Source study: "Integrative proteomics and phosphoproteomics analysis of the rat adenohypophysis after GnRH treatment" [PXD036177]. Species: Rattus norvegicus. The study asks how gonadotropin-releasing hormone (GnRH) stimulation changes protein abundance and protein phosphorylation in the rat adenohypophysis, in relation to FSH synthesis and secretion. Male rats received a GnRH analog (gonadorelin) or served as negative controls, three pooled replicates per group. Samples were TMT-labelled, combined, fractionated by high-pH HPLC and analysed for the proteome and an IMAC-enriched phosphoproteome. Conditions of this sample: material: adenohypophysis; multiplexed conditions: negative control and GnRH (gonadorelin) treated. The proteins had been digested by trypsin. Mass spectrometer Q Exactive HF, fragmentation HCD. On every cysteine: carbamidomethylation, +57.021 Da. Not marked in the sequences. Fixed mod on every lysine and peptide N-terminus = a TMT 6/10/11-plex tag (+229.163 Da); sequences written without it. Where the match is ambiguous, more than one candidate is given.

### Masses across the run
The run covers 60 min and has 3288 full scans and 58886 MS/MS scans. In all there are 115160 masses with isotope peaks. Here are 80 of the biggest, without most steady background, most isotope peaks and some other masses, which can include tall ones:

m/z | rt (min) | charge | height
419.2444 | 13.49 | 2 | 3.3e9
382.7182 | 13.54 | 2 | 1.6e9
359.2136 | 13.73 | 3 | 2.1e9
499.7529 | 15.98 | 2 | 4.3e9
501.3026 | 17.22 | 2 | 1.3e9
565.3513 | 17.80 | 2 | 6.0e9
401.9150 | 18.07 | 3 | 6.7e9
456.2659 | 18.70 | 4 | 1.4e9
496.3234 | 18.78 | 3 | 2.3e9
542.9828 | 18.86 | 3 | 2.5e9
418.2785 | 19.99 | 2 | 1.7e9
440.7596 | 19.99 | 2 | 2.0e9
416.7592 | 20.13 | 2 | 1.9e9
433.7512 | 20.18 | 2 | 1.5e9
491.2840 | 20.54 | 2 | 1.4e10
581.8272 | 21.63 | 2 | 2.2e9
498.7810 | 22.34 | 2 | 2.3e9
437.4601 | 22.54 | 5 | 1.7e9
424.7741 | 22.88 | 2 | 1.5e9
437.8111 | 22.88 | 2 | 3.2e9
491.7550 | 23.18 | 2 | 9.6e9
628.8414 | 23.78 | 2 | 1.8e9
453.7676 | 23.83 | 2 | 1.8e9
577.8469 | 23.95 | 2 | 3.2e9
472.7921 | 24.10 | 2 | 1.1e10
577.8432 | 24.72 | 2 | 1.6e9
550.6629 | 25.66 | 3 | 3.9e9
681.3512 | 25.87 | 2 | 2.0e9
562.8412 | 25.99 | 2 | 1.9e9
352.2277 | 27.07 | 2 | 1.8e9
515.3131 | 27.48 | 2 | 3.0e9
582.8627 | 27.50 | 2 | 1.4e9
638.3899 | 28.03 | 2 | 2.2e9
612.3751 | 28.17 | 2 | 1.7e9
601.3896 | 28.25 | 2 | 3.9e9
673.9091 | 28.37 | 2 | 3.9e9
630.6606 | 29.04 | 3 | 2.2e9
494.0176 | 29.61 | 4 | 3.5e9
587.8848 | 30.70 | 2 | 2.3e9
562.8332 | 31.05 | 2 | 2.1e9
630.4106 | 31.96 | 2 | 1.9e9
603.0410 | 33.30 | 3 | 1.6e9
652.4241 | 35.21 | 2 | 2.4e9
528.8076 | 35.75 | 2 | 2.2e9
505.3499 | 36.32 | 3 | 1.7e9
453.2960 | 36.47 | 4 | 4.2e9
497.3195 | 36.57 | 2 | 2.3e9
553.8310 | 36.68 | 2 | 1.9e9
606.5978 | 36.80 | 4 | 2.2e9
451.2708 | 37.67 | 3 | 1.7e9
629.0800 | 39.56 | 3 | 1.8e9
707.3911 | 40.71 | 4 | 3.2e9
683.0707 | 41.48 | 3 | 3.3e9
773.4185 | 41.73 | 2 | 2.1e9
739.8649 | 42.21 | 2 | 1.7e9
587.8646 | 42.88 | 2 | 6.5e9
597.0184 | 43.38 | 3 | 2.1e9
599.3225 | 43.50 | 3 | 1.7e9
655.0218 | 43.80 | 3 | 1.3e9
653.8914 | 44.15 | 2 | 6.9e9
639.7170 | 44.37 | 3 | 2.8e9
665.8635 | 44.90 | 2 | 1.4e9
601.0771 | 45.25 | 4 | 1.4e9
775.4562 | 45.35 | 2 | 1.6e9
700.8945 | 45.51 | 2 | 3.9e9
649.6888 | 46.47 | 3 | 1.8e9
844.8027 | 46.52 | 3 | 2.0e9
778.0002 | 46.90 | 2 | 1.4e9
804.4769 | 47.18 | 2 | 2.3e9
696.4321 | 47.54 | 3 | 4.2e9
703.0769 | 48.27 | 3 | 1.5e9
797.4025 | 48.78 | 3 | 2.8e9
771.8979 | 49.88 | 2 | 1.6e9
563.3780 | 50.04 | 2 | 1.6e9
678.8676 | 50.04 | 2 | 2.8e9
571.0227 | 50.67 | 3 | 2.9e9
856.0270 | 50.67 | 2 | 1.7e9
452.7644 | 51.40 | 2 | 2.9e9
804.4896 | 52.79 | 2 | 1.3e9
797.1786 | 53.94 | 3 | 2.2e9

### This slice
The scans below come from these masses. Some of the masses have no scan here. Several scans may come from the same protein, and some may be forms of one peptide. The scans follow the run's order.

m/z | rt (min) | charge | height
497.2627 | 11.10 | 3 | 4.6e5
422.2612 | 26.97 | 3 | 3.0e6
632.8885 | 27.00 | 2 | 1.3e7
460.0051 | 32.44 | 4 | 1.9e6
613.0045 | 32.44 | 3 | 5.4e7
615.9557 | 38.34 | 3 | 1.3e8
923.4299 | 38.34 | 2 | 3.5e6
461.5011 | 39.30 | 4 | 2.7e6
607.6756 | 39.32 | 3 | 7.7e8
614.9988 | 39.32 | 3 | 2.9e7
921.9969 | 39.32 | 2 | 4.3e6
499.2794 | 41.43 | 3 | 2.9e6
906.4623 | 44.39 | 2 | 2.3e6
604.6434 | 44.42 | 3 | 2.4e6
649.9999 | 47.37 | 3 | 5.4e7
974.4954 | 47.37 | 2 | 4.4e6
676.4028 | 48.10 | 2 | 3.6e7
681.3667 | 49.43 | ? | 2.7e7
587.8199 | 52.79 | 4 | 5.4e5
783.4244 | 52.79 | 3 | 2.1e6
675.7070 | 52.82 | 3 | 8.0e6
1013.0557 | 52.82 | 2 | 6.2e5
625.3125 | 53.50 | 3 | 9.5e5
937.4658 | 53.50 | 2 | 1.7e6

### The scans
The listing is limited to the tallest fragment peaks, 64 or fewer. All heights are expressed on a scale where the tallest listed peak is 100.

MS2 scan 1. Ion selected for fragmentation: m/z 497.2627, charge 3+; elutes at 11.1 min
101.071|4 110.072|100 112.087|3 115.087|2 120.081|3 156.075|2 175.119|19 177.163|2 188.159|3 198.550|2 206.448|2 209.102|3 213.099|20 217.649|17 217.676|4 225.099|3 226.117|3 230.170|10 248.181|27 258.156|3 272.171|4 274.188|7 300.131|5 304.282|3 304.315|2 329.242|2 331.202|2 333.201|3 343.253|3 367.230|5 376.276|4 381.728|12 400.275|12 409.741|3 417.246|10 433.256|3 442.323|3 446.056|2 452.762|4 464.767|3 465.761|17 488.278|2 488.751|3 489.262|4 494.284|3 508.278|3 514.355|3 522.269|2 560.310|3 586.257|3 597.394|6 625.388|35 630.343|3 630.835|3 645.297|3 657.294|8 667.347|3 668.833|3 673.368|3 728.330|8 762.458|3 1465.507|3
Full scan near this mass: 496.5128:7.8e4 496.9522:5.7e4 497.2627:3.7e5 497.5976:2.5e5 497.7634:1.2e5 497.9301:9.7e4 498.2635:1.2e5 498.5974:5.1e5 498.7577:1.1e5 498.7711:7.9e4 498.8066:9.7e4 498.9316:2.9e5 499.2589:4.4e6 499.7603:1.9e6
Plausible peptides:
1. IGPQHAATNASHG, 99%
From: Ras-related protein Rab-2A (Rab2a, P05712)
Fragment annotation:
101.071|4 [Imm-Q] 110.072|100 [Imm-H] 112.087|3 [unassigned] 115.087|2 [unassigned] 120.081|3 [unassigned] 156.075|2 [unassigned] 175.119|19 [unassigned] 177.163|2 [unassigned] 188.159|3 [unassigned] 198.550|2 [unassigned] 206.448|2 [unassigned] 209.102|3 [int. HA] 213.099|20 [y2] 217.649|17 [unassigned] 217.676|4 [unassigned] 225.099|3 [int. SH] 226.117|3 [int. PQ] 230.170|10 [intact tag] 248.181|27 [unassigned] 258.156|3 [unassigned] 272.171|4 [unassigned] 274.188|7 [unassigned] 300.131|5 [y3] 304.282|3 [unassigned] 304.315|2 [unassigned] 329.242|2 [unassigned] 331.202|2 [unassigned] 333.201|3 [unassigned] 343.253|3 [b1] 367.230|5 [unassigned] 376.276|4 [unassigned] 381.728|12 [b5++] 400.275|12 [b2] 409.741|3 [unassigned] 417.246|10 [b6++] 433.256|3 [unassigned] 442.323|3 [unassigned] 446.056|2 [unassigned] 452.762|4 [b7++] 464.767|3 [unassigned] 465.761|17 [unassigned] 488.278|2 [unassigned] 488.751|3 [unassigned] 489.262|4 [unassigned] 494.284|3 [b8-H2O++] 508.278|3 [unassigned] 514.355|3 [unassigned] 522.269|2 [unassigned] 560.310|3 [b9++] 586.257|3 [y6] 597.394|6 [a4] 625.388|35 [b4] 630.343|3 [b11-H2O++] 630.835|3 [b11-NH3++] 645.297|3 [unassigned] 657.294|8 [y7] 667.347|3 [unassigned] 668.833|3 [unassigned] 673.368|3 [unassigned] 728.330|8 [y8] 762.458|3 [b5] 1465.507|3 [unassigned]

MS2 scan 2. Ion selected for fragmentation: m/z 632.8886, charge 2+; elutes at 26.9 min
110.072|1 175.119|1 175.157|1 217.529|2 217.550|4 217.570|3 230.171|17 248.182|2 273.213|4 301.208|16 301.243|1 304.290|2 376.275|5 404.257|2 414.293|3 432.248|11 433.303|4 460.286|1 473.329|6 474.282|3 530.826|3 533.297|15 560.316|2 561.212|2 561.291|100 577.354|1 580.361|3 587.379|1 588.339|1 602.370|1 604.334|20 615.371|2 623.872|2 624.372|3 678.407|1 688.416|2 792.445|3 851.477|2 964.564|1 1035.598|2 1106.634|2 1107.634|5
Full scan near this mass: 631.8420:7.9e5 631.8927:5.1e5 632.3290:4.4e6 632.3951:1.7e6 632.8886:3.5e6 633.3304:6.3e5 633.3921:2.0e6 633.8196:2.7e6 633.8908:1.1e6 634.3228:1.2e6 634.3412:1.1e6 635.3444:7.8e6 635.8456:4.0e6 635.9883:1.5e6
Plausible peptides:
1. ALYTNPK, 99%
From: Retinoid-inducible serine carboxypeptidase (Scpep1, Q920A6)
Fragment annotation:
110.072|1 [unassigned] 175.119|1 [unassigned] 175.157|1 [unassigned] 217.529|2 [unassigned] 217.550|4 [unassigned] 217.570|3 [unassigned] 230.171|17 [intact tag] 248.182|2 [unassigned] 273.213|4 [a1] 301.208|16 [b1] 301.243|1 [unassigned] 304.290|2 [unassigned] 376.275|5 [y1] 404.257|2 [unassigned] 414.293|3 [b2] 432.248|11 [unassigned] 433.303|4 [unassigned] 460.286|1 [unassigned] 473.329|6 [y2] 474.282|3 [unassigned] 530.826|3 [unassigned] 533.297|15 [unassigned] 560.316|2 [unassigned] 561.212|2 [unassigned] 561.291|100 [unassigned] 577.354|1 [b3] 580.361|3 [unassigned] 587.379|1 [y3] 588.339|1 [unassigned] 602.370|1 [unassigned] 604.334|20 [unassigned] 615.371|2 [unassigned] 623.872|2 [parent-H2O++] 624.372|3 [parent-NH3++] 678.407|1 [b4] 688.416|2 [y4] 792.445|3 [b5] 851.477|2 [y5] 964.564|1 [y6] 1035.598|2 [unassigned] 1106.634|2 [unassigned] 1107.634|5 [unassigned]

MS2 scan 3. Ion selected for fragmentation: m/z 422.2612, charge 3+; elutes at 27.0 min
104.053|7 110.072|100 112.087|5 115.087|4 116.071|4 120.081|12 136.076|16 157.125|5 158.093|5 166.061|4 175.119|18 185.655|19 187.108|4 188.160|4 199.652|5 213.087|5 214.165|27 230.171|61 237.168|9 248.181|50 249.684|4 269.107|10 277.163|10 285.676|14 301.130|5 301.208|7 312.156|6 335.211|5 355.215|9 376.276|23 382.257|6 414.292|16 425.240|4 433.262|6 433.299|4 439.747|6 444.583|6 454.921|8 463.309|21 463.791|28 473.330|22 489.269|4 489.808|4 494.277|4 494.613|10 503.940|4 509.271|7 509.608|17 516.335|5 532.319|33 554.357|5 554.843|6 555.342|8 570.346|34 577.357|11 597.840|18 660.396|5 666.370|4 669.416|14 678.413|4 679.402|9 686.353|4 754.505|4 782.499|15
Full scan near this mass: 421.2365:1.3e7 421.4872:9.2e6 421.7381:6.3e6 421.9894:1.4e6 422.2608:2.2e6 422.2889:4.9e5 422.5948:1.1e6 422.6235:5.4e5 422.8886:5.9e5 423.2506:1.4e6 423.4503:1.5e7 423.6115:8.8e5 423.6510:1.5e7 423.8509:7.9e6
The same neutral mass as scan 2, in a different charge state and at about the same time. Recurring here: scan 2's b1, b2, b3, y1 and y2.
Plausible peptides:
1. ALYTNPK, 95%
From: Retinoid-inducible serine carboxypeptidase (Scpep1, Q920A6)
Fragment annotation:
104.053|7 [unassigned] 110.072|100 [unassigned] 112.087|5 [unassigned] 115.087|4 [unassigned] 116.071|4 [unassigned] 120.081|12 [unassigned] 136.076|16 [Imm-Y] 157.125|5 [unassigned] 158.093|5 [unassigned] 166.061|4 [unassigned] 175.119|18 [unassigned] 185.655|19 [unassigned] 187.108|4 [unassigned] 188.160|4 [unassigned] 199.652|5 [unassigned] 213.087|5 [unassigned] 214.165|27 [unassigned] 230.171|61 [intact tag] 237.168|9 [y2++] 248.181|50 [unassigned] 249.684|4 [unassigned] 269.107|10 [unassigned] 277.163|10 [unassigned] 285.676|14 [y3-NH3++] 301.130|5 [unassigned] 301.208|7 [b1] 312.156|6 [unassigned] 335.211|5 [unassigned] 355.215|9 [unassigned] 376.276|23 [y1] 382.257|6 [unassigned] 414.292|16 [b2] 425.240|4 [unassigned] 433.262|6 [unassigned] 433.299|4 [unassigned] 439.747|6 [unassigned] 444.583|6 [unassigned] 454.921|8 [unassigned] 463.309|21 [unassigned] 463.791|28 [unassigned] 473.330|22 [y2] 489.269|4 [unassigned] 489.808|4 [unassigned] 494.277|4 [unassigned] 494.613|10 [unassigned] 503.940|4 [unassigned] 509.271|7 [unassigned] 509.608|17 [unassigned] 516.335|5 [unassigned] 532.319|33 [unassigned] 554.357|5 [unassigned] 554.843|6 [unassigned] 555.342|8 [unassigned] 570.346|34 [y3-NH3] 577.357|11 [b3] 597.840|18 [unassigned] 660.396|5 [b4-H2O] 666.370|4 [unassigned] 669.416|14 [unassigned] 678.413|4 [unassigned] 679.402|9 [unassigned] 686.353|4 [unassigned] 754.505|4 [unassigned] 782.499|15 [unassigned]

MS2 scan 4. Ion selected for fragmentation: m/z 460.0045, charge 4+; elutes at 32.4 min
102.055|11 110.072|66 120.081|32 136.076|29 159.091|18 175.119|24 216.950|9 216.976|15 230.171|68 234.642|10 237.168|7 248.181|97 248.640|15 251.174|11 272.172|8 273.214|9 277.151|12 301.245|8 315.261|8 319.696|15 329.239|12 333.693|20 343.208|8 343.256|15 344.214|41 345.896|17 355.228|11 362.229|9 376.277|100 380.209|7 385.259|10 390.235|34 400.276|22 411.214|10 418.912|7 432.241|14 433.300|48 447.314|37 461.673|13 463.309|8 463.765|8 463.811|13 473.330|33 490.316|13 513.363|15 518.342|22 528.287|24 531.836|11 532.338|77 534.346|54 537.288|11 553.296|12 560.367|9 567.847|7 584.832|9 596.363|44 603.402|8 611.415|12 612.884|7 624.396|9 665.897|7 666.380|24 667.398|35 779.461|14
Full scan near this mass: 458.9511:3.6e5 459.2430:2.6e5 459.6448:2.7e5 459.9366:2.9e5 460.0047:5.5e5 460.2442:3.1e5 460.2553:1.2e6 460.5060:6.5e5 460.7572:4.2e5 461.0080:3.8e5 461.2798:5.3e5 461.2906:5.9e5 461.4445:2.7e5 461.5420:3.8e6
Plausible peptides:
1. EHGLIFM(ox)ETSAK, 99%
From: Ras-related protein Rab-2A (Rab2a, P05712)
Fragment annotation:
102.055|11 [Imm-E] 110.072|66 [Imm-H] 120.081|32 [Imm-F] 136.076|29 [unassigned] 159.091|18 [unassigned] 175.119|24 [unassigned] 216.950|9 [unassigned] 216.976|15 [unassigned] 230.171|68 [intact tag] 234.642|10 [unassigned] 237.168|7 [unassigned] 248.181|97 [unassigned] 248.640|15 [b2++] 251.174|11 [unassigned] 272.172|8 [unassigned] 273.214|9 [unassigned] 277.151|12 [b3++] 301.245|8 [unassigned] 315.261|8 [unassigned] 319.696|15 [unassigned] 329.239|12 [unassigned] 333.693|20 [b4++] 343.208|8 [unassigned] 343.256|15 [unassigned] 344.214|41 [unassigned] 345.896|17 [unassigned] 355.228|11 [unassigned] 362.229|9 [unassigned] 376.277|100 [y1] 380.209|7 [unassigned] 385.259|10 [unassigned] 390.235|34 [b5++] 400.276|22 [unassigned] 411.214|10 [unassigned] 418.912|7 [unassigned] 432.241|14 [unassigned] 433.300|48 [unassigned] 447.314|37 [y2] 461.673|13 [unassigned] 463.309|8 [unassigned] 463.765|8 [b6++] 463.811|13 [unassigned] 473.330|33 [unassigned] 490.316|13 [unassigned] 513.363|15 [unassigned] 518.342|22 [unassigned] 528.287|24 [b7-H2O++] 531.836|11 [unassigned] 532.338|77 [unassigned] 534.346|54 [y3] 537.288|11 [b7++] 553.296|12 [b3] 560.367|9 [unassigned] 567.847|7 [unassigned] 584.832|9 [unassigned] 596.363|44 [unassigned] 603.402|8 [unassigned] 611.415|12 [unassigned] 612.884|7 [unassigned] 624.396|9 [unassigned] 665.897|7 [unassigned] 666.380|24 [b4] 667.398|35 [unassigned] 779.461|14 [b5]

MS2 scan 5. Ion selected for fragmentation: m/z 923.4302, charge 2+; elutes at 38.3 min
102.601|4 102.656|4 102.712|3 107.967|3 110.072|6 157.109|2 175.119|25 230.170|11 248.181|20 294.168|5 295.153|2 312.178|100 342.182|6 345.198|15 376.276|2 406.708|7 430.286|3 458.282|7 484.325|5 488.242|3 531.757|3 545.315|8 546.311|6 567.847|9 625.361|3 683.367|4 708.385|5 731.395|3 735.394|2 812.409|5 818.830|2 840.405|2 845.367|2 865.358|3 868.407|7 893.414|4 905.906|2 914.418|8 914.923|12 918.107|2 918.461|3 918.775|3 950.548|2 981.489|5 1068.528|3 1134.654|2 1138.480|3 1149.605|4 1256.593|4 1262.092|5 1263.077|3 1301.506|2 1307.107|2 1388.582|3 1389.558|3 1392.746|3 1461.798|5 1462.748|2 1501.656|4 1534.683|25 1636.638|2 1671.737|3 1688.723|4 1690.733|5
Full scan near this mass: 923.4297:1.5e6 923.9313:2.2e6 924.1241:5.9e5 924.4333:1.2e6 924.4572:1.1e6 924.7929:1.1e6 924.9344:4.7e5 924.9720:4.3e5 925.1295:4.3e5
Plausible peptides:
1. DLSYCLSGMYDHR, 99%
From: Heterogeneous nuclear ribonucleoprotein F (Hnrnpf, Q794E4)
Fragment annotation:
102.601|4 [unassigned] 102.656|4 [unassigned] 102.712|3 [unassigned] 107.967|3 [unassigned] 110.072|6 [Imm-H] 157.109|2 [y1-H2O] 175.119|25 [y1] 230.170|11 [intact tag] 248.181|20 [unassigned] 294.168|5 [y2-H2O] 295.153|2 [y2-NH3] 312.178|100 [y2] 342.182|6 [unassigned] 345.198|15 [b1] 376.276|2 [unassigned] 406.708|7 [unassigned] 430.286|3 [a2] 458.282|7 [b2] 484.325|5 [unassigned] 488.242|3 [unassigned] 531.757|3 [unassigned] 545.315|8 [b3] 546.311|6 [unassigned] 567.847|9 [unassigned] 625.361|3 [unassigned] 683.367|4 [unassigned] 708.385|5 [b4] 731.395|3 [unassigned] 735.394|2 [unassigned] 812.409|5 [unassigned] 818.830|2 [unassigned] 840.405|2 [unassigned] 845.367|2 [unassigned] 865.358|3 [y7] 868.407|7 [b5] 893.414|4 [unassigned] 905.906|2 [unassigned] 914.418|8 [parent-H2O++] 914.923|12 [parent-NH3++] 918.107|2 [unassigned] 918.461|3 [unassigned] 918.775|3 [unassigned] 950.548|2 [unassigned] 981.489|5 [b6] 1068.528|3 [b7] 1134.654|2 [unassigned] 1138.480|3 [y9] 1149.605|4 [unassigned] 1256.593|4 [b9] 1262.092|5 [unassigned] 1263.077|3 [unassigned] 1301.506|2 [unassigned] 1307.107|2 [unassigned] 1388.582|3 [y11] 1389.558|3 [unassigned] 1392.746|3 [unassigned] 1461.798|5 [unassigned] 1462.748|2 [unassigned] 1501.656|4 [y12] 1534.683|25 [b11] 1636.638|2 [unassigned] 1671.737|3 [b12] 1688.723|4 [unassigned] 1690.733|5 [unassigned]

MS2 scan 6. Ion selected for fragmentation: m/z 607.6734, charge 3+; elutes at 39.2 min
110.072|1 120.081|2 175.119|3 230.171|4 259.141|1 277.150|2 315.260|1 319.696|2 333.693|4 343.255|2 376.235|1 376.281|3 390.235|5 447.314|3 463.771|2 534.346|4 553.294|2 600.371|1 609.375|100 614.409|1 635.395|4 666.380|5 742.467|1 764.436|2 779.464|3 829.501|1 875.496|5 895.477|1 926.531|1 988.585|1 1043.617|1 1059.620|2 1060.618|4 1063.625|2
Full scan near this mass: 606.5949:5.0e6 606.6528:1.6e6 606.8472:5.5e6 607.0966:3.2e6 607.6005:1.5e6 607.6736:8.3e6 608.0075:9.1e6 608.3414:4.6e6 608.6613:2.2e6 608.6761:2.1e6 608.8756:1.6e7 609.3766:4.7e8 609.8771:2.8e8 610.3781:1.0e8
Compared with scan 4, this peptide measures about 15.99 Da lighter. Recurring here: that scan's b4, b4++, b5, b5++, b6++, y1, y2 and y3.
Plausible peptides:
1. EHGLIFMETSAK, 99%
From: Ras-related protein Rab-2A (Rab2a, P05712)
Fragment annotation:
110.072|1 [Imm-H] 120.081|2 [Imm-F] 175.119|3 [unassigned] 230.171|4 [intact tag] 259.141|1 [unassigned] 277.150|2 [b3++] 315.260|1 [unassigned] 319.696|2 [unassigned] 333.693|4 [b4++] 343.255|2 [unassigned] 376.235|1 [unassigned] 376.281|3 [y1] 390.235|5 [b5++] 447.314|3 [y2] 463.771|2 [b6++] 534.346|4 [y3] 553.294|2 [b3] 600.371|1 [unassigned] 609.375|100 [unassigned] 614.409|1 [unassigned] 635.395|4 [y4] 666.380|5 [b4] 742.467|1 [unassigned] 764.436|2 [y5] 779.464|3 [b5] 829.501|1 [unassigned] 875.496|5 [unassigned] 895.477|1 [y6] 926.531|1 [b6] 988.585|1 [unassigned] 1043.617|1 [unassigned] 1059.620|2 [unassigned] 1060.618|4 [unassigned] 1063.625|2 [unassigned]

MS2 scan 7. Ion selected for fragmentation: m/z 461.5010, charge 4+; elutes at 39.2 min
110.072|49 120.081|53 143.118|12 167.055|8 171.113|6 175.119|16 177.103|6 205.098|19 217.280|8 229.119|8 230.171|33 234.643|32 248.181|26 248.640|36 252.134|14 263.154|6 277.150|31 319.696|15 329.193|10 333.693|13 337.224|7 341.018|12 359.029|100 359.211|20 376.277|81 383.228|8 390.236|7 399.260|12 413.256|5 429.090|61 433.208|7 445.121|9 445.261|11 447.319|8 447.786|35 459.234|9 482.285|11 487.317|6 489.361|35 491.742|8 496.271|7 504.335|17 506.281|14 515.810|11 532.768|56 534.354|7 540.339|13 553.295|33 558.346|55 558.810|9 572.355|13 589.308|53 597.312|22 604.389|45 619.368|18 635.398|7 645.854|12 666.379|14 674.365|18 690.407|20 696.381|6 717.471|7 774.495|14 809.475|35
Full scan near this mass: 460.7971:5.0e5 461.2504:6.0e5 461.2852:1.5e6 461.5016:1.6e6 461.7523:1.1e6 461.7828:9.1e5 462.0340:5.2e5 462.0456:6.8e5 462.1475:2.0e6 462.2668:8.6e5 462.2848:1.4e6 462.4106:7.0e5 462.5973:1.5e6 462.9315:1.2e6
Against scan 6, this peptide measures about 21.98 Da heavier. The peaks in common include scan 6's b3++, b4, b4++, b5++, y1, y2, y3 and y4.
Plausible peptides:
1. EHGLIFMETSAK, carrying a sodium ion in place of a proton (+21.982 Da) at an undetermined site, 90%
From: Ras-related protein Rab-2A (Rab2a, P05712)
Fragment annotation:
110.072|49 [Imm-H] 120.081|53 [Imm-F] 143.118|12 [unassigned] 167.055|8 [unassigned] 171.113|6 [unassigned] 175.119|16 [unassigned] 177.103|6 [unassigned] 205.098|19 [unassigned] 217.280|8 [unassigned] 229.119|8 [unassigned] 230.171|33 [intact tag] 234.643|32 [unassigned] 248.181|26 [unassigned] 248.640|36 [b2++] 252.134|14 [unassigned] 263.154|6 [unassigned] 277.150|31 [b3++] 319.696|15 [unassigned] 329.193|10 [unassigned] 333.693|13 [b4++] 337.224|7 [unassigned] 341.018|12 [unassigned] 359.029|100 [unassigned] 359.211|20 [b1] 376.277|81 [y1] 383.228|8 [unassigned] 390.236|7 [b5++] 399.260|12 [unassigned] 413.256|5 [unassigned] 429.090|61 [unassigned] 433.208|7 [unassigned] 445.121|9 [unassigned] 445.261|11 [unassigned] 447.319|8 [y2] 447.786|35 [unassigned] 459.234|9 [y6++] 482.285|11 [unassigned] 487.317|6 [unassigned] 489.361|35 [unassigned] 491.742|8 [unassigned] 496.271|7 [b2] 504.335|17 [unassigned] 506.281|14 [unassigned] 515.810|11 [unassigned] 532.768|56 [y7++] 534.354|7 [y3] 540.339|13 [unassigned] 553.295|33 [b3] 558.346|55 [unassigned] 558.810|9 [unassigned] 572.355|13 [unassigned] 589.308|53 [y8++] 597.312|22 [unassigned] 604.389|45 [unassigned] 619.368|18 [unassigned] 635.398|7 [y4] 645.854|12 [y9++] 666.379|14 [b4] 674.365|18 [y10++] 690.407|20 [unassigned] 696.381|6 [unassigned] 717.471|7 [unassigned] 774.495|14 [unassigned] 809.475|35 [unassigned]

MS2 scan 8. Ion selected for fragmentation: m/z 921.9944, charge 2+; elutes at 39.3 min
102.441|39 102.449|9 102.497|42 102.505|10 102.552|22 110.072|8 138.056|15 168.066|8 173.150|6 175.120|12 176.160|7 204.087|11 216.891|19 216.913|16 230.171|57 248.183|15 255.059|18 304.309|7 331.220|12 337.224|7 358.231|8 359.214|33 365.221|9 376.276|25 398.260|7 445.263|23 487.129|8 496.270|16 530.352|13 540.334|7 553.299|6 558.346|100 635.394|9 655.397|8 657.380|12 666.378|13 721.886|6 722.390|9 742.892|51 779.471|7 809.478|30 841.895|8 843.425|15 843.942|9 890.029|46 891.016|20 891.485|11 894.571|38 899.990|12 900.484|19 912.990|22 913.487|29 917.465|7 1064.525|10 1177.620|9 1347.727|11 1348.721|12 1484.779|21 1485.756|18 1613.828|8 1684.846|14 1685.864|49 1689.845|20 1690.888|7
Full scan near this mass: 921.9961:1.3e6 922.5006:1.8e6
Same neutral mass as scan 7, in a different charge state and at about the same time. The peaks in common include scan 7's b1, b2, b3, b4, y1 and y4.
Plausible peptides:
1. EHGLIFMETSAK, carrying a sodium ion in place of a proton (+21.982 Da) at an undetermined site, 90%
From: Ras-related protein Rab-2A (Rab2a, P05712)
Fragment annotation:
102.441|39 [unassigned] 102.449|9 [unassigned] 102.497|42 [unassigned] 102.505|10 [unassigned] 102.552|22 [unassigned] 110.072|8 [Imm-H] 138.056|15 [unassigned] 168.066|8 [unassigned] 173.150|6 [unassigned] 175.120|12 [unassigned] 176.160|7 [unassigned] 204.087|11 [unassigned] 216.891|19 [unassigned] 216.913|16 [unassigned] 230.171|57 [intact tag] 248.183|15 [unassigned] 255.059|18 [unassigned] 304.309|7 [unassigned] 331.220|12 [a1] 337.224|7 [unassigned] 358.231|8 [unassigned] 359.214|33 [b1] 365.221|9 [unassigned] 376.276|25 [y1] 398.260|7 [unassigned] 445.263|23 [unassigned] 487.129|8 [unassigned] 496.270|16 [b2] 530.352|13 [unassigned] 540.334|7 [unassigned] 553.299|6 [b3] 558.346|100 [unassigned] 635.394|9 [y4] 655.397|8 [unassigned] 657.380|12 [unassigned] 666.378|13 [b4] 721.886|6 [unassigned] 722.390|9 [unassigned] 742.892|51 [y11++] 779.471|7 [b5] 809.478|30 [unassigned] 841.895|8 [unassigned] 843.425|15 [unassigned] 843.942|9 [unassigned] 890.029|46 [unassigned] 891.016|20 [unassigned] 891.485|11 [unassigned] 894.571|38 [unassigned] 899.990|12 [unassigned] 900.484|19 [unassigned] 912.990|22 [parent-H2O++] 913.487|29 [parent-NH3++] 917.465|7 [y6] 1064.525|10 [y7] 1177.620|9 [y8] 1347.727|11 [y10] 1348.721|12 [y10 M+1] 1484.779|21 [y11] 1485.756|18 [unassigned] 1613.828|8 [unassigned] 1684.846|14 [unassigned] 1685.864|49 [unassigned] 1689.845|20 [unassigned] 1690.888|7 [unassigned]

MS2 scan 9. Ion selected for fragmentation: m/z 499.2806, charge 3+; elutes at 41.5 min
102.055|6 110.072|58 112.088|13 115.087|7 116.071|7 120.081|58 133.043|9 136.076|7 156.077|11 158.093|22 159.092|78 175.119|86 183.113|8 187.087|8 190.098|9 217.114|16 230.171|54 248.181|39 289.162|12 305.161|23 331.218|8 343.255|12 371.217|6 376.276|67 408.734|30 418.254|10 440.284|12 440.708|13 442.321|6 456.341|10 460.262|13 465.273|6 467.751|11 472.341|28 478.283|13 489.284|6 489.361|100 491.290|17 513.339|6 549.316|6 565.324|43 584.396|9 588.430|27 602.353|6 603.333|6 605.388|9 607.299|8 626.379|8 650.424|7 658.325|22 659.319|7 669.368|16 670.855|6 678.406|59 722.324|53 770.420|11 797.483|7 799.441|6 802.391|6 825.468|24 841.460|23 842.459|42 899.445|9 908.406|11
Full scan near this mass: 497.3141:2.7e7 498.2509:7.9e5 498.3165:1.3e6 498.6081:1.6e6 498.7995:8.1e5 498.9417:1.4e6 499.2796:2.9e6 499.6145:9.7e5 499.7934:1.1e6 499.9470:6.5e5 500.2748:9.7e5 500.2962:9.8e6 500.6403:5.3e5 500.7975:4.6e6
Plausible peptides:
1. TEM(ox)DWVLK, 99%
From: Heterogeneous nuclear ribonucleoprotein F (Hnrnpf, Q794E4)
Fragment annotation:
102.055|6 [Imm-E] 110.072|58 [unassigned] 112.088|13 [unassigned] 115.087|7 [unassigned] 116.071|7 [unassigned] 120.081|58 [unassigned] 133.043|9 [unassigned] 136.076|7 [unassigned] 156.077|11 [unassigned] 158.093|22 [unassigned] 159.092|78 [Imm-W] 175.119|86 [unassigned] 183.113|8 [unassigned] 187.087|8 [unassigned] 190.098|9 [unassigned] 217.114|16 [unassigned] 230.171|54 [intact tag] 248.181|39 [unassigned] 289.162|12 [unassigned] 305.161|23 [unassigned] 331.218|8 [b1] 343.255|12 [unassigned] 371.217|6 [unassigned] 376.276|67 [y1] 408.734|30 [unassigned] 418.254|10 [unassigned] 440.284|12 [unassigned] 440.708|13 [unassigned] 442.321|6 [unassigned] 456.341|10 [unassigned] 460.262|13 [b2] 465.273|6 [unassigned] 467.751|11 [unassigned] 472.341|28 [unassigned] 478.283|13 [unassigned] 489.284|6 [unassigned] 489.361|100 [y2] 491.290|17 [unassigned] 513.339|6 [unassigned] 549.316|6 [unassigned] 565.324|43 [unassigned] 584.396|9 [unassigned] 588.430|27 [y3] 602.353|6 [unassigned] 603.333|6 [unassigned] 605.388|9 [unassigned] 607.299|8 [b3] 626.379|8 [unassigned] 650.424|7 [unassigned] 658.325|22 [b4-CH4SO] 659.319|7 [unassigned] 669.368|16 [unassigned] 670.855|6 [unassigned] 678.406|59 [unassigned] 722.324|53 [b4] 770.420|11 [unassigned] 797.483|7 [unassigned] 799.441|6 [unassigned] 802.391|6 [unassigned] 825.468|24 [unassigned] 841.460|23 [unassigned] 842.459|42 [unassigned] 899.445|9 [unassigned] 908.406|11 [b5]

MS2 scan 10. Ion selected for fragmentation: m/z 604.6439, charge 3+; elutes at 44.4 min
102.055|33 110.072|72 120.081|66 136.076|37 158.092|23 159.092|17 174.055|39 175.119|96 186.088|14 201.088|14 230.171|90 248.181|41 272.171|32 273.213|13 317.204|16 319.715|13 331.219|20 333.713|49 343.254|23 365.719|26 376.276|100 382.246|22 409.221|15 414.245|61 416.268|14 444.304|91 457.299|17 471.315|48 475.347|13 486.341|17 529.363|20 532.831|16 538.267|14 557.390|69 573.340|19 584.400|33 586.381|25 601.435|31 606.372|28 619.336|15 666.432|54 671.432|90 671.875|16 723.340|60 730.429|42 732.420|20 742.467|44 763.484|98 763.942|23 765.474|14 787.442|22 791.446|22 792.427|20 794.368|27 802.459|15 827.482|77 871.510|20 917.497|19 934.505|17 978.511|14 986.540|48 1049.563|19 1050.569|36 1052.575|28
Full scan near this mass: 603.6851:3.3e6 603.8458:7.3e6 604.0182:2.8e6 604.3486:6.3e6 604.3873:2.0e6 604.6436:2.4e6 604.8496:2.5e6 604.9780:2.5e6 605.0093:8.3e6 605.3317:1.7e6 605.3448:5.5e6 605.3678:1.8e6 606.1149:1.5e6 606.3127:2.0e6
Plausible peptides:
1. LQIW(diox)DTAGQESFR, 90%
From: Ras-related protein Rab-2A (Rab2a, P05712)
Fragment annotation:
102.055|33 [Imm-E] 110.072|72 [unassigned] 120.081|66 [Imm-F] 136.076|37 [unassigned] 158.092|23 [y1-NH3] 159.092|17 [Imm-W] 174.055|39 [unassigned] 175.119|96 [y1] 186.088|14 [unassigned] 201.088|14 [unassigned] 230.171|90 [intact tag] 248.181|41 [unassigned] 272.171|32 [unassigned] 273.213|13 [unassigned] 317.204|16 [unassigned] 319.715|13 [unassigned] 331.219|20 [unassigned] 333.713|49 [unassigned] 343.254|23 [b1] 365.719|26 [unassigned] 376.276|100 [unassigned] 382.246|22 [unassigned] 409.221|15 [y3] 414.245|61 [unassigned] 416.268|14 [unassigned] 444.304|91 [unassigned] 457.299|17 [unassigned] 471.315|48 [b2] 475.347|13 [unassigned] 486.341|17 [unassigned] 529.363|20 [unassigned] 532.831|16 [unassigned] 538.267|14 [y4] 557.390|69 [unassigned] 573.340|19 [unassigned] 584.400|33 [b3] 586.381|25 [unassigned] 601.435|31 [unassigned] 606.372|28 [unassigned] 619.336|15 [unassigned] 666.432|54 [unassigned] 671.432|90 [unassigned] 671.875|16 [unassigned] 723.340|60 [y6] 730.429|42 [unassigned] 732.420|20 [unassigned] 742.467|44 [unassigned] 763.484|98 [unassigned] 763.942|23 [unassigned] 765.474|14 [unassigned] 787.442|22 [unassigned] 791.446|22 [unassigned] 792.427|20 [unassigned] 794.368|27 [y7] 802.459|15 [b4] 827.482|77 [unassigned] 871.510|20 [unassigned] 917.497|19 [b5] 934.505|17 [unassigned] 978.511|14 [unassigned] 986.540|48 [unassigned] 1049.563|19 [unassigned] 1050.569|36 [unassigned] 1052.575|28 [unassigned]

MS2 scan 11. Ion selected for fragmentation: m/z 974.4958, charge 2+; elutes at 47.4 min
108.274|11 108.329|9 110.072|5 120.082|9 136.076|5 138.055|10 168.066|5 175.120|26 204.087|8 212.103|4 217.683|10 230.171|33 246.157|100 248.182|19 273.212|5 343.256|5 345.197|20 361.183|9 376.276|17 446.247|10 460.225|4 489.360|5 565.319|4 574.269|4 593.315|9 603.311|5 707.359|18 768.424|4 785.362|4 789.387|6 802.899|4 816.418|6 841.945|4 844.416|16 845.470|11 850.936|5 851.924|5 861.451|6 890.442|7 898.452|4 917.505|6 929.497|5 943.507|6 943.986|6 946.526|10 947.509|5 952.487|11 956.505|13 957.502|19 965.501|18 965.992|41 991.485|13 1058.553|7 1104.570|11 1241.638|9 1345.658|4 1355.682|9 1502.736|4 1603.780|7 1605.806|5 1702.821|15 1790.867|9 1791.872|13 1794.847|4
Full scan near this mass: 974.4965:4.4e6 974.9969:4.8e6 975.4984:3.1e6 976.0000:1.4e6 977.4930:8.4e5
Plausible peptides:
1. DTFNHLTTWLEDAR, 99%
From: Ras-related protein Rab-2A (Rab2a, P05712)
Fragment annotation:
108.274|11 [unassigned] 108.329|9 [unassigned] 110.072|5 [Imm-H] 120.082|9 [Imm-F] 136.076|5 [unassigned] 138.055|10 [unassigned] 168.066|5 [unassigned] 175.120|26 [y1] 204.087|8 [unassigned] 212.103|4 [unassigned] 217.683|10 [unassigned] 230.171|33 [intact tag] 246.157|100 [y2] 248.182|19 [unassigned] 273.212|5 [unassigned] 343.256|5 [unassigned] 345.197|20 [b1] 361.183|9 [y3] 376.276|17 [unassigned] 446.247|10 [b2] 460.225|4 [unassigned] 489.360|5 [unassigned] 565.319|4 [a3] 574.269|4 [unassigned] 593.315|9 [b3] 603.311|5 [y5] 707.359|18 [b4] 768.424|4 [unassigned] 785.362|4 [unassigned] 789.387|6 [y6] 802.899|4 [unassigned] 816.418|6 [a5] 841.945|4 [unassigned] 844.416|16 [b5] 845.470|11 [unassigned] 850.936|5 [unassigned] 851.924|5 [b12++] 861.451|6 [unassigned] 890.442|7 [y7] 898.452|4 [unassigned] 917.505|6 [unassigned] 929.497|5 [unassigned] 943.507|6 [unassigned] 943.986|6 [unassigned] 946.526|10 [unassigned] 947.509|5 [unassigned] 952.487|11 [unassigned] 956.505|13 [unassigned] 957.502|19 [b6] 965.501|18 [parent-H2O++] 965.992|41 [parent-NH3++] 991.485|13 [y8] 1058.553|7 [b7] 1104.570|11 [y9] 1241.638|9 [y10] 1345.658|4 [b9] 1355.682|9 [y11] 1502.736|4 [y12] 1603.780|7 [y13] 1605.806|5 [unassigned] 1702.821|15 [b12] 1790.867|9 [unassigned] 1791.872|13 [unassigned] 1794.847|4 [unassigned]

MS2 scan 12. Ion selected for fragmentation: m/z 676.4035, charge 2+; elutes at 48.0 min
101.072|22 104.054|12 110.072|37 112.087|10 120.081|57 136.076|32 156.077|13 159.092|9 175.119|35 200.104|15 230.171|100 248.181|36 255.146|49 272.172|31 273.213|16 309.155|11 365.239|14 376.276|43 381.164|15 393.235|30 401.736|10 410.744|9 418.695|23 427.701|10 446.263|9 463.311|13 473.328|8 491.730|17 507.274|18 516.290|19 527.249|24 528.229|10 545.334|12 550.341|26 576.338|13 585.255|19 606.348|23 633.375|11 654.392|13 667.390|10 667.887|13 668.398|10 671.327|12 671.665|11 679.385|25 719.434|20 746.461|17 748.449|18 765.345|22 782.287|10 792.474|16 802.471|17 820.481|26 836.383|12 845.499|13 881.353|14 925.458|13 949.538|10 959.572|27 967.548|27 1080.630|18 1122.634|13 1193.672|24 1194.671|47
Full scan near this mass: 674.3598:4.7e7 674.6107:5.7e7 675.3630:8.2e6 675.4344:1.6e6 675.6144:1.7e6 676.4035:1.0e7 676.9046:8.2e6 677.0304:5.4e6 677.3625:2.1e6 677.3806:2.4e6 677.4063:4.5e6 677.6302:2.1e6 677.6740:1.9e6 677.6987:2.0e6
Plausible peptides:
1. YNVITFLPR, 99%
From: Phospholipid-transporting ATPase (Atp8a1, A6JDA0)
Fragment annotation:
101.072|22 [unassigned] 104.054|12 [unassigned] 110.072|37 [unassigned] 112.087|10 [Imm-R-NH3] 120.081|57 [Imm-F] 136.076|32 [Imm-Y] 156.077|13 [unassigned] 159.092|9 [unassigned] 175.119|35 [y1] 200.104|15 [unassigned] 230.171|100 [intact tag] 248.181|36 [unassigned] 255.146|49 [y2-NH3] 272.172|31 [y2] 273.213|16 [unassigned] 309.155|11 [unassigned] 365.239|14 [a1] 376.276|43 [unassigned] 381.164|15 [unassigned] 393.235|30 [b1] 401.736|10 [unassigned] 410.744|9 [unassigned] 418.695|23 [unassigned] 427.701|10 [unassigned] 446.263|9 [unassigned] 463.311|13 [unassigned] 473.328|8 [unassigned] 491.730|17 [unassigned] 507.274|18 [b2] 516.290|19 [unassigned] 527.249|24 [unassigned] 528.229|10 [unassigned] 545.334|12 [unassigned] 550.341|26 [unassigned] 576.338|13 [unassigned] 585.255|19 [unassigned] 606.348|23 [b3] 633.375|11 [y5] 654.392|13 [unassigned] 667.390|10 [unassigned] 667.887|13 [parent-NH3++] 668.398|10 [unassigned] 671.327|12 [unassigned] 671.665|11 [unassigned] 679.385|25 [unassigned] 719.434|20 [b4] 746.461|17 [y6] 748.449|18 [unassigned] 765.345|22 [unassigned] 782.287|10 [unassigned] 792.474|16 [unassigned] 802.471|17 [b5-H2O] 820.481|26 [b5] 836.383|12 [unassigned] 845.499|13 [unassigned] 881.353|14 [unassigned] 925.458|13 [unassigned] 949.538|10 [b6-H2O] 959.572|27 [y8] 967.548|27 [b6] 1080.630|18 [b7] 1122.634|13 [unassigned] 1193.672|24 [unassigned] 1194.671|47 [unassigned]

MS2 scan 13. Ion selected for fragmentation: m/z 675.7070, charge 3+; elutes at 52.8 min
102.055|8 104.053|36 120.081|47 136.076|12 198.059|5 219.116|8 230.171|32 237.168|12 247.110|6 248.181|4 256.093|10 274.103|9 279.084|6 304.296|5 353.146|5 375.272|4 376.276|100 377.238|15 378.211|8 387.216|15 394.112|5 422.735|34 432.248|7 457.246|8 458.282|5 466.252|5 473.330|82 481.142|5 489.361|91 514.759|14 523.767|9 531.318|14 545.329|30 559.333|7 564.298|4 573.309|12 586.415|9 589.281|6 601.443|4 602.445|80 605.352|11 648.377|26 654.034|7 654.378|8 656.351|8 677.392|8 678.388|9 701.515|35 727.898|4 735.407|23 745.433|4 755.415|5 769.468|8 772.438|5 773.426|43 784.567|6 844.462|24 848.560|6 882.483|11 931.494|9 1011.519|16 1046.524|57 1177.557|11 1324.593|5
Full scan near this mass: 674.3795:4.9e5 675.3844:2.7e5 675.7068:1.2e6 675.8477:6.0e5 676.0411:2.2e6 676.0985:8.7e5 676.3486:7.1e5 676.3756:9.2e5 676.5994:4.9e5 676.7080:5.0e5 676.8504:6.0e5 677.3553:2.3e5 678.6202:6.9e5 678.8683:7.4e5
Plausible peptides:
1. DLDTVASDMM(ox)VLLK, 95%
From: Retinoid-inducible serine carboxypeptidase (Scpep1, Q920A6)
Fragment annotation:
102.055|8 [unassigned] 104.053|36 [Imm-M] 120.081|47 [unassigned] 136.076|12 [unassigned] 198.059|5 [unassigned] 219.116|8 [int. M(ox)V-CO] 230.171|32 [intact tag] 237.168|12 [unassigned] 247.110|6 [int. M(ox)V] 248.181|4 [unassigned] 256.093|10 [int. ASD-H2O] 274.103|9 [int. ASD] 279.084|6 [int. MM(ox)] 304.296|5 [unassigned] 353.146|5 [unassigned] 375.272|4 [unassigned] 376.276|100 [y1] 377.238|15 [unassigned] 378.211|8 [unassigned] 387.216|15 [unassigned] 394.112|5 [int. DMM(ox)] 422.735|34 [unassigned] 432.248|7 [unassigned] 457.246|8 [unassigned] 458.282|5 [b2] 466.252|5 [unassigned] 473.330|82 [unassigned] 481.142|5 [int. SDMM(ox)] 489.361|91 [y2] 514.759|14 [unassigned] 523.767|9 [unassigned] 531.318|14 [unassigned] 545.329|30 [unassigned] 559.333|7 [unassigned] 564.298|4 [unassigned] 573.309|12 [b3] 586.415|9 [unassigned] 589.281|6 [unassigned] 601.443|4 [unassigned] 602.445|80 [y3] 605.352|11 [unassigned] 648.377|26 [unassigned] 654.034|7 [unassigned] 654.378|8 [parent-CH4SO+++] 656.351|8 [b4-H2O] 677.392|8 [unassigned] 678.388|9 [unassigned] 701.515|35 [y4] 727.898|4 [unassigned] 735.407|23 [unassigned] 745.433|4 [a5] 755.415|5 [b5-H2O] 769.468|8 [unassigned] 772.438|5 [unassigned] 773.426|43 [b5] 784.567|6 [unassigned] 844.462|24 [b6] 848.560|6 [unassigned] 882.483|11 [unassigned] 931.494|9 [b7] 1011.519|16 [unassigned] 1046.524|57 [b8] 1177.557|11 [b9] 1324.593|5 [b10]

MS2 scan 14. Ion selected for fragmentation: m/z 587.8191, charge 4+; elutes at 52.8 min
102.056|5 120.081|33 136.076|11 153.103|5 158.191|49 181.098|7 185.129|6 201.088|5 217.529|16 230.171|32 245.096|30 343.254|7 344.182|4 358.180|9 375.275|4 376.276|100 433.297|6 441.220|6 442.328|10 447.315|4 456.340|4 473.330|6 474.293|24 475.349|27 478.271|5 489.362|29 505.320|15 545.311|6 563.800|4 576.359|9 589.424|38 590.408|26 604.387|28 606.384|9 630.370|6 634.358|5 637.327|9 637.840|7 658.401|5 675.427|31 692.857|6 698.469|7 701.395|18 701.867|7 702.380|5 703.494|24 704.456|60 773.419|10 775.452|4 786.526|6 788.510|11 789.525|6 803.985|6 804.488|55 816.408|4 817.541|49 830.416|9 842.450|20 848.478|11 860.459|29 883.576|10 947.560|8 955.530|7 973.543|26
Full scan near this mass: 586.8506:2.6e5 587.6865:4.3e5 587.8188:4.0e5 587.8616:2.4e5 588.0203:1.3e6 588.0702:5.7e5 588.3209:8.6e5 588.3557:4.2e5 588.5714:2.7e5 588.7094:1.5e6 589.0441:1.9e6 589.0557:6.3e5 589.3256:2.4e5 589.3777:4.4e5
Plausible peptides:
1. ITGEAFVQFASQELAEK plus a sodium ion in place of a proton (+21.982 Da), site not determined, 90%
From: Heterogeneous nuclear ribonucleoprotein F (Hnrnpf, Q794E4)
Fragment annotation:
102.056|5 [Imm-E] 120.081|33 [Imm-F] 136.076|11 [unassigned] 153.103|5 [unassigned] 158.191|49 [unassigned] 181.098|7 [unassigned] 185.129|6 [unassigned] 201.088|5 [unassigned] 217.529|16 [unassigned] 230.171|32 [intact tag] 245.096|30 [unassigned] 343.254|7 [b1] 344.182|4 [unassigned] 358.180|9 [unassigned] 375.275|4 [unassigned] 376.276|100 [y1] 433.297|6 [unassigned] 441.220|6 [unassigned] 442.328|10 [unassigned] 447.315|4 [unassigned] 456.340|4 [unassigned] 473.330|6 [a3] 474.293|24 [unassigned] 475.349|27 [unassigned] 478.271|5 [unassigned] 489.362|29 [unassigned] 505.320|15 [y2] 545.311|6 [unassigned] 563.800|4 [y8++] 576.359|9 [y3] 589.424|38 [unassigned] 590.408|26 [unassigned] 604.387|28 [unassigned] 606.384|9 [unassigned] 630.370|6 [b4] 634.358|5 [unassigned] 637.327|9 [y9++] 637.840|7 [unassigned] 658.401|5 [unassigned] 675.427|31 [unassigned] 692.857|6 [y10-NH3++] 698.469|7 [unassigned] 701.395|18 [b5] 701.867|7 [unassigned] 702.380|5 [unassigned] 703.494|24 [unassigned] 704.456|60 [unassigned] 773.419|10 [unassigned] 775.452|4 [unassigned] 786.526|6 [unassigned] 788.510|11 [unassigned] 789.525|6 [unassigned] 803.985|6 [unassigned] 804.488|55 [unassigned] 816.408|4 [unassigned] 817.541|49 [unassigned] 830.416|9 [unassigned] 842.450|20 [unassigned] 848.478|11 [b6] 860.459|29 [unassigned] 883.576|10 [unassigned] 947.560|8 [unassigned] 955.530|7 [unassigned] 973.543|26 [unassigned]

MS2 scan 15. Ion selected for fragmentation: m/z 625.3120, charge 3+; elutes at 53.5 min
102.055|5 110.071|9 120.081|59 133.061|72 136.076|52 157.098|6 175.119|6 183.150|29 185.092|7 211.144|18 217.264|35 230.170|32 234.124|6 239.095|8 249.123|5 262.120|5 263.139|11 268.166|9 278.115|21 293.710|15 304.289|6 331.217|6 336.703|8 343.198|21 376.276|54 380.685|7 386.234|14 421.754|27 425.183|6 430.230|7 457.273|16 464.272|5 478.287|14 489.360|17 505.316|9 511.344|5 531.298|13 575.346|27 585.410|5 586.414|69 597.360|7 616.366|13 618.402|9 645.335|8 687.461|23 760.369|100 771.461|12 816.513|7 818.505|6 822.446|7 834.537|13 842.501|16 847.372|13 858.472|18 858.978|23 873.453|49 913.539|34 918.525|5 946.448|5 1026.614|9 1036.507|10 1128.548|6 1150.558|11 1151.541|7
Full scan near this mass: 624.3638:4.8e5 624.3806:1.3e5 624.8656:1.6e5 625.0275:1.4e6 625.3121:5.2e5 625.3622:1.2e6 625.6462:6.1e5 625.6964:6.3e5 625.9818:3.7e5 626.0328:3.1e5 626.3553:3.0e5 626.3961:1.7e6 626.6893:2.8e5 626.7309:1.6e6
Plausible peptides:
1. ATENDIYNFFSPLN, 98%
From: Heterogeneous nuclear ribonucleoprotein F (Hnrnpf, Q794E4) (or a close relative)
Fragment annotation:
102.055|5 [Imm-E] 110.071|9 [unassigned] 120.081|59 [Imm-F] 133.061|72 [y1] 136.076|52 [Imm-Y] 157.098|6 [unassigned] 175.119|6 [unassigned] 183.150|29 [unassigned] 185.092|7 [unassigned] 211.144|18 [unassigned] 217.264|35 [unassigned] 230.170|32 [intact tag] 234.124|6 [unassigned] 239.095|8 [unassigned] 249.123|5 [unassigned] 262.120|5 [unassigned] 263.139|11 [unassigned] 268.166|9 [unassigned] 278.115|21 [unassigned] 293.710|15 [unassigned] 304.289|6 [unassigned] 331.217|6 [unassigned] 336.703|8 [unassigned] 343.198|21 [y3] 376.276|54 [unassigned] 380.685|7 [unassigned] 386.234|14 [unassigned] 421.754|27 [unassigned] 425.183|6 [int. YNF] 430.230|7 [y4] 457.273|16 [unassigned] 464.272|5 [unassigned] 478.287|14 [unassigned] 489.360|17 [unassigned] 505.316|9 [unassigned] 511.344|5 [unassigned] 531.298|13 [b3] 575.346|27 [unassigned] 585.410|5 [unassigned] 586.414|69 [unassigned] 597.360|7 [unassigned] 616.366|13 [unassigned] 618.402|9 [unassigned] 645.335|8 [b4] 687.461|23 [unassigned] 760.369|100 [b5] 771.461|12 [unassigned] 816.513|7 [unassigned] 818.505|6 [unassigned] 822.446|7 [unassigned] 834.537|13 [unassigned] 842.501|16 [unassigned] 847.372|13 [unassigned] 858.472|18 [unassigned] 858.978|23 [unassigned] 873.453|49 [b6] 913.539|34 [unassigned] 918.525|5 [unassigned] 946.448|5 [unassigned] 1026.614|9 [unassigned] 1036.507|10 [b7] 1128.548|6 [unassigned] 1150.558|11 [b8] 1151.541|7 [unassigned]

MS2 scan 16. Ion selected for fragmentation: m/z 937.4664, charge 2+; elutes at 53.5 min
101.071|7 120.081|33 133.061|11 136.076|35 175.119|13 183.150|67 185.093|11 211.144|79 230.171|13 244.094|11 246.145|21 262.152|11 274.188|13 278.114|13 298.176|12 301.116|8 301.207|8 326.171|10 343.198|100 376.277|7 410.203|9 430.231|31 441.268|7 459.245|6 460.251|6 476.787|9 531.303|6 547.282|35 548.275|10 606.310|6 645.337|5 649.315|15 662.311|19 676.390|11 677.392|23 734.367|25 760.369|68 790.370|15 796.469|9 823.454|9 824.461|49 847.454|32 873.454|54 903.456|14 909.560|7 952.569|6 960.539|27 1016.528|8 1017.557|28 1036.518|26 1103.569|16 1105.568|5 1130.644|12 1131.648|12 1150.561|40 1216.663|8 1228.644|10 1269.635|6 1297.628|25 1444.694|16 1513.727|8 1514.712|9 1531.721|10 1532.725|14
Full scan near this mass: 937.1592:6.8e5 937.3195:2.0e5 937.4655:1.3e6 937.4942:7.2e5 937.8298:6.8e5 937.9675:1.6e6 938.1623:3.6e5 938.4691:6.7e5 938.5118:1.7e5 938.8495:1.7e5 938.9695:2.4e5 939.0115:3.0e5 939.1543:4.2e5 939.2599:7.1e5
Same neutral mass as scan 15, at another charge and at about the same time. Recurring here: that scan's b4, b5, b6, b7, b8, y1, y3 and y4.
Plausible peptides:
1. ATENDIYNFFSPLN, 99%
From: Heterogeneous nuclear ribonucleoprotein F (Hnrnpf, Q794E4) (or a close relative)
Fragment annotation:
101.071|7 [unassigned] 120.081|33 [Imm-F] 133.061|11 [y1] 136.076|35 [Imm-Y] 175.119|13 [unassigned] 183.150|67 [int. PL-CO] 185.093|11 [int. SP] 211.144|79 [int. PL] 230.171|13 [intact tag] 244.094|11 [int. EN] 246.145|21 [y2] 262.152|11 [unassigned] 274.188|13 [unassigned] 278.114|13 [int. YN] 298.176|12 [int. SPL] 301.116|8 [unassigned] 301.207|8 [b1] 326.171|10 [y3-NH3] 343.198|100 [y3] 376.277|7 [unassigned] 410.203|9 [unassigned] 430.231|31 [y4] 441.268|7 [unassigned] 459.245|6 [unassigned] 460.251|6 [unassigned] 476.787|9 [unassigned] 531.303|6 [b3] 547.282|35 [unassigned] 548.275|10 [unassigned] 606.310|6 [unassigned] 645.337|5 [b4] 649.315|15 [unassigned] 662.311|19 [unassigned] 676.390|11 [unassigned] 677.392|23 [unassigned] 734.367|25 [unassigned] 760.369|68 [b5] 790.370|15 [unassigned] 796.469|9 [unassigned] 823.454|9 [unassigned] 824.461|49 [unassigned] 847.454|32 [unassigned] 873.454|54 [b6] 903.456|14 [unassigned] 909.560|7 [unassigned] 952.569|6 [unassigned] 960.539|27 [unassigned] 1016.528|8 [unassigned] 1017.557|28 [unassigned] 1036.518|26 [b7] 1103.569|16 [unassigned] 1105.568|5 [unassigned] 1130.644|12 [unassigned] 1131.648|12 [unassigned] 1150.561|40 [b8] 1216.663|8 [unassigned] 1228.644|10 [unassigned] 1269.635|6 [a9] 1297.628|25 [b9] 1444.694|16 [b10] 1513.727|8 [b11-H2O] 1514.712|9 [b11-NH3] 1531.721|10 [b11] 1532.725|14 [b11 M+1]

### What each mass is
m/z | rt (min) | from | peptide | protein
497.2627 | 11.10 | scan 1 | IGPQHAATNASHG | Rab2a
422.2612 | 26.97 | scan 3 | ALYTNPK | Scpep1
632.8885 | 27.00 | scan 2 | ALYTNPK | Scpep1
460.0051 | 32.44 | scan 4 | EHGLIFM(ox)ETSAK | Rab2a
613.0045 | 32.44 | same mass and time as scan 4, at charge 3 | EHGLIFM(ox)ETSAK | Rab2a
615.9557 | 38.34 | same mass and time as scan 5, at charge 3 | DLSYCLSGMYDHR | Hnrnpf
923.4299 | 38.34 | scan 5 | DLSYCLSGMYDHR | Hnrnpf
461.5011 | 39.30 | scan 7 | EHGLIFMETSAK plus a sodium ion in place of a proton (+21.982 Da), site not determined | Rab2a
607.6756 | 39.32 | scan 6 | EHGLIFMETSAK | Rab2a
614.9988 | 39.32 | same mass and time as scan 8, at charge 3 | EHGLIFMETSAK plus a sodium ion in place of a proton (+21.982 Da), site not determined | Rab2a
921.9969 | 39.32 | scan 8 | EHGLIFMETSAK and a sodium ion in place of a proton (+21.982 Da), position not fixed by the fragments | Rab2a
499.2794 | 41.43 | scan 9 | TEM(ox)DWVLK | Hnrnpf
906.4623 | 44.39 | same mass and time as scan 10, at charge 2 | LQIW(diox)DTAGQESFR | Rab2a
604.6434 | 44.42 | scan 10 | LQIW(diox)DTAGQESFR | Rab2a
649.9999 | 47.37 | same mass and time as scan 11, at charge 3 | DTFNHLTTWLEDAR | Rab2a
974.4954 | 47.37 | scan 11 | DTFNHLTTWLEDAR | Rab2a
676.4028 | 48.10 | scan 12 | YNVITFLPR | Atp8a1
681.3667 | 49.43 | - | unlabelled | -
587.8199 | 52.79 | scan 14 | ITGEAFVQFASQELAEK with a sodium ion in place of a proton (+21.982 Da) (unlocalised) | Hnrnpf
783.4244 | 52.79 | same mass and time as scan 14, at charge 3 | ITGEAFVQFASQELAEK + a sodium ion in place of a proton (+21.982 Da) (site open) | Hnrnpf
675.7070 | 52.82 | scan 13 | DLDTVASDMM(ox)VLLK | Scpep1
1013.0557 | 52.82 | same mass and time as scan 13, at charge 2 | DLDTVASDMM(ox)VLLK | Scpep1
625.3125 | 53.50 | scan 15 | ATENDIYNFFSPLN | Hnrnpf (or a close relative)
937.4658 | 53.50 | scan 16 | ATENDIYNFFSPLN | Hnrnpf (or a close relative)

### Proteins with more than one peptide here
- Scans 1, 4, 6, 7, 8, 10 and 11: 4 peptides of Ras-related protein Rab-2A (Rab2a, P05712). These scans cover residues 57-69, 92-105, 140-151 and 187-199 of its 212 residues.
- Scans 2, 3 and 13: 2 peptides of Retinoid-inducible serine carboxypeptidase (Scpep1, Q920A6). These scans cover residues 134-147 and 401-407 of its 452 residues.
- Scans 5, 9, 14, 15 and 16: 4 peptides of Heterogeneous nuclear ribonucleoprotein F (Hnrnpf, Q794E4). These scans cover residues 91-98, 151-167, 263-275 and 300-313 of its 415 residues. 1 of the peptides could also come from a close relative.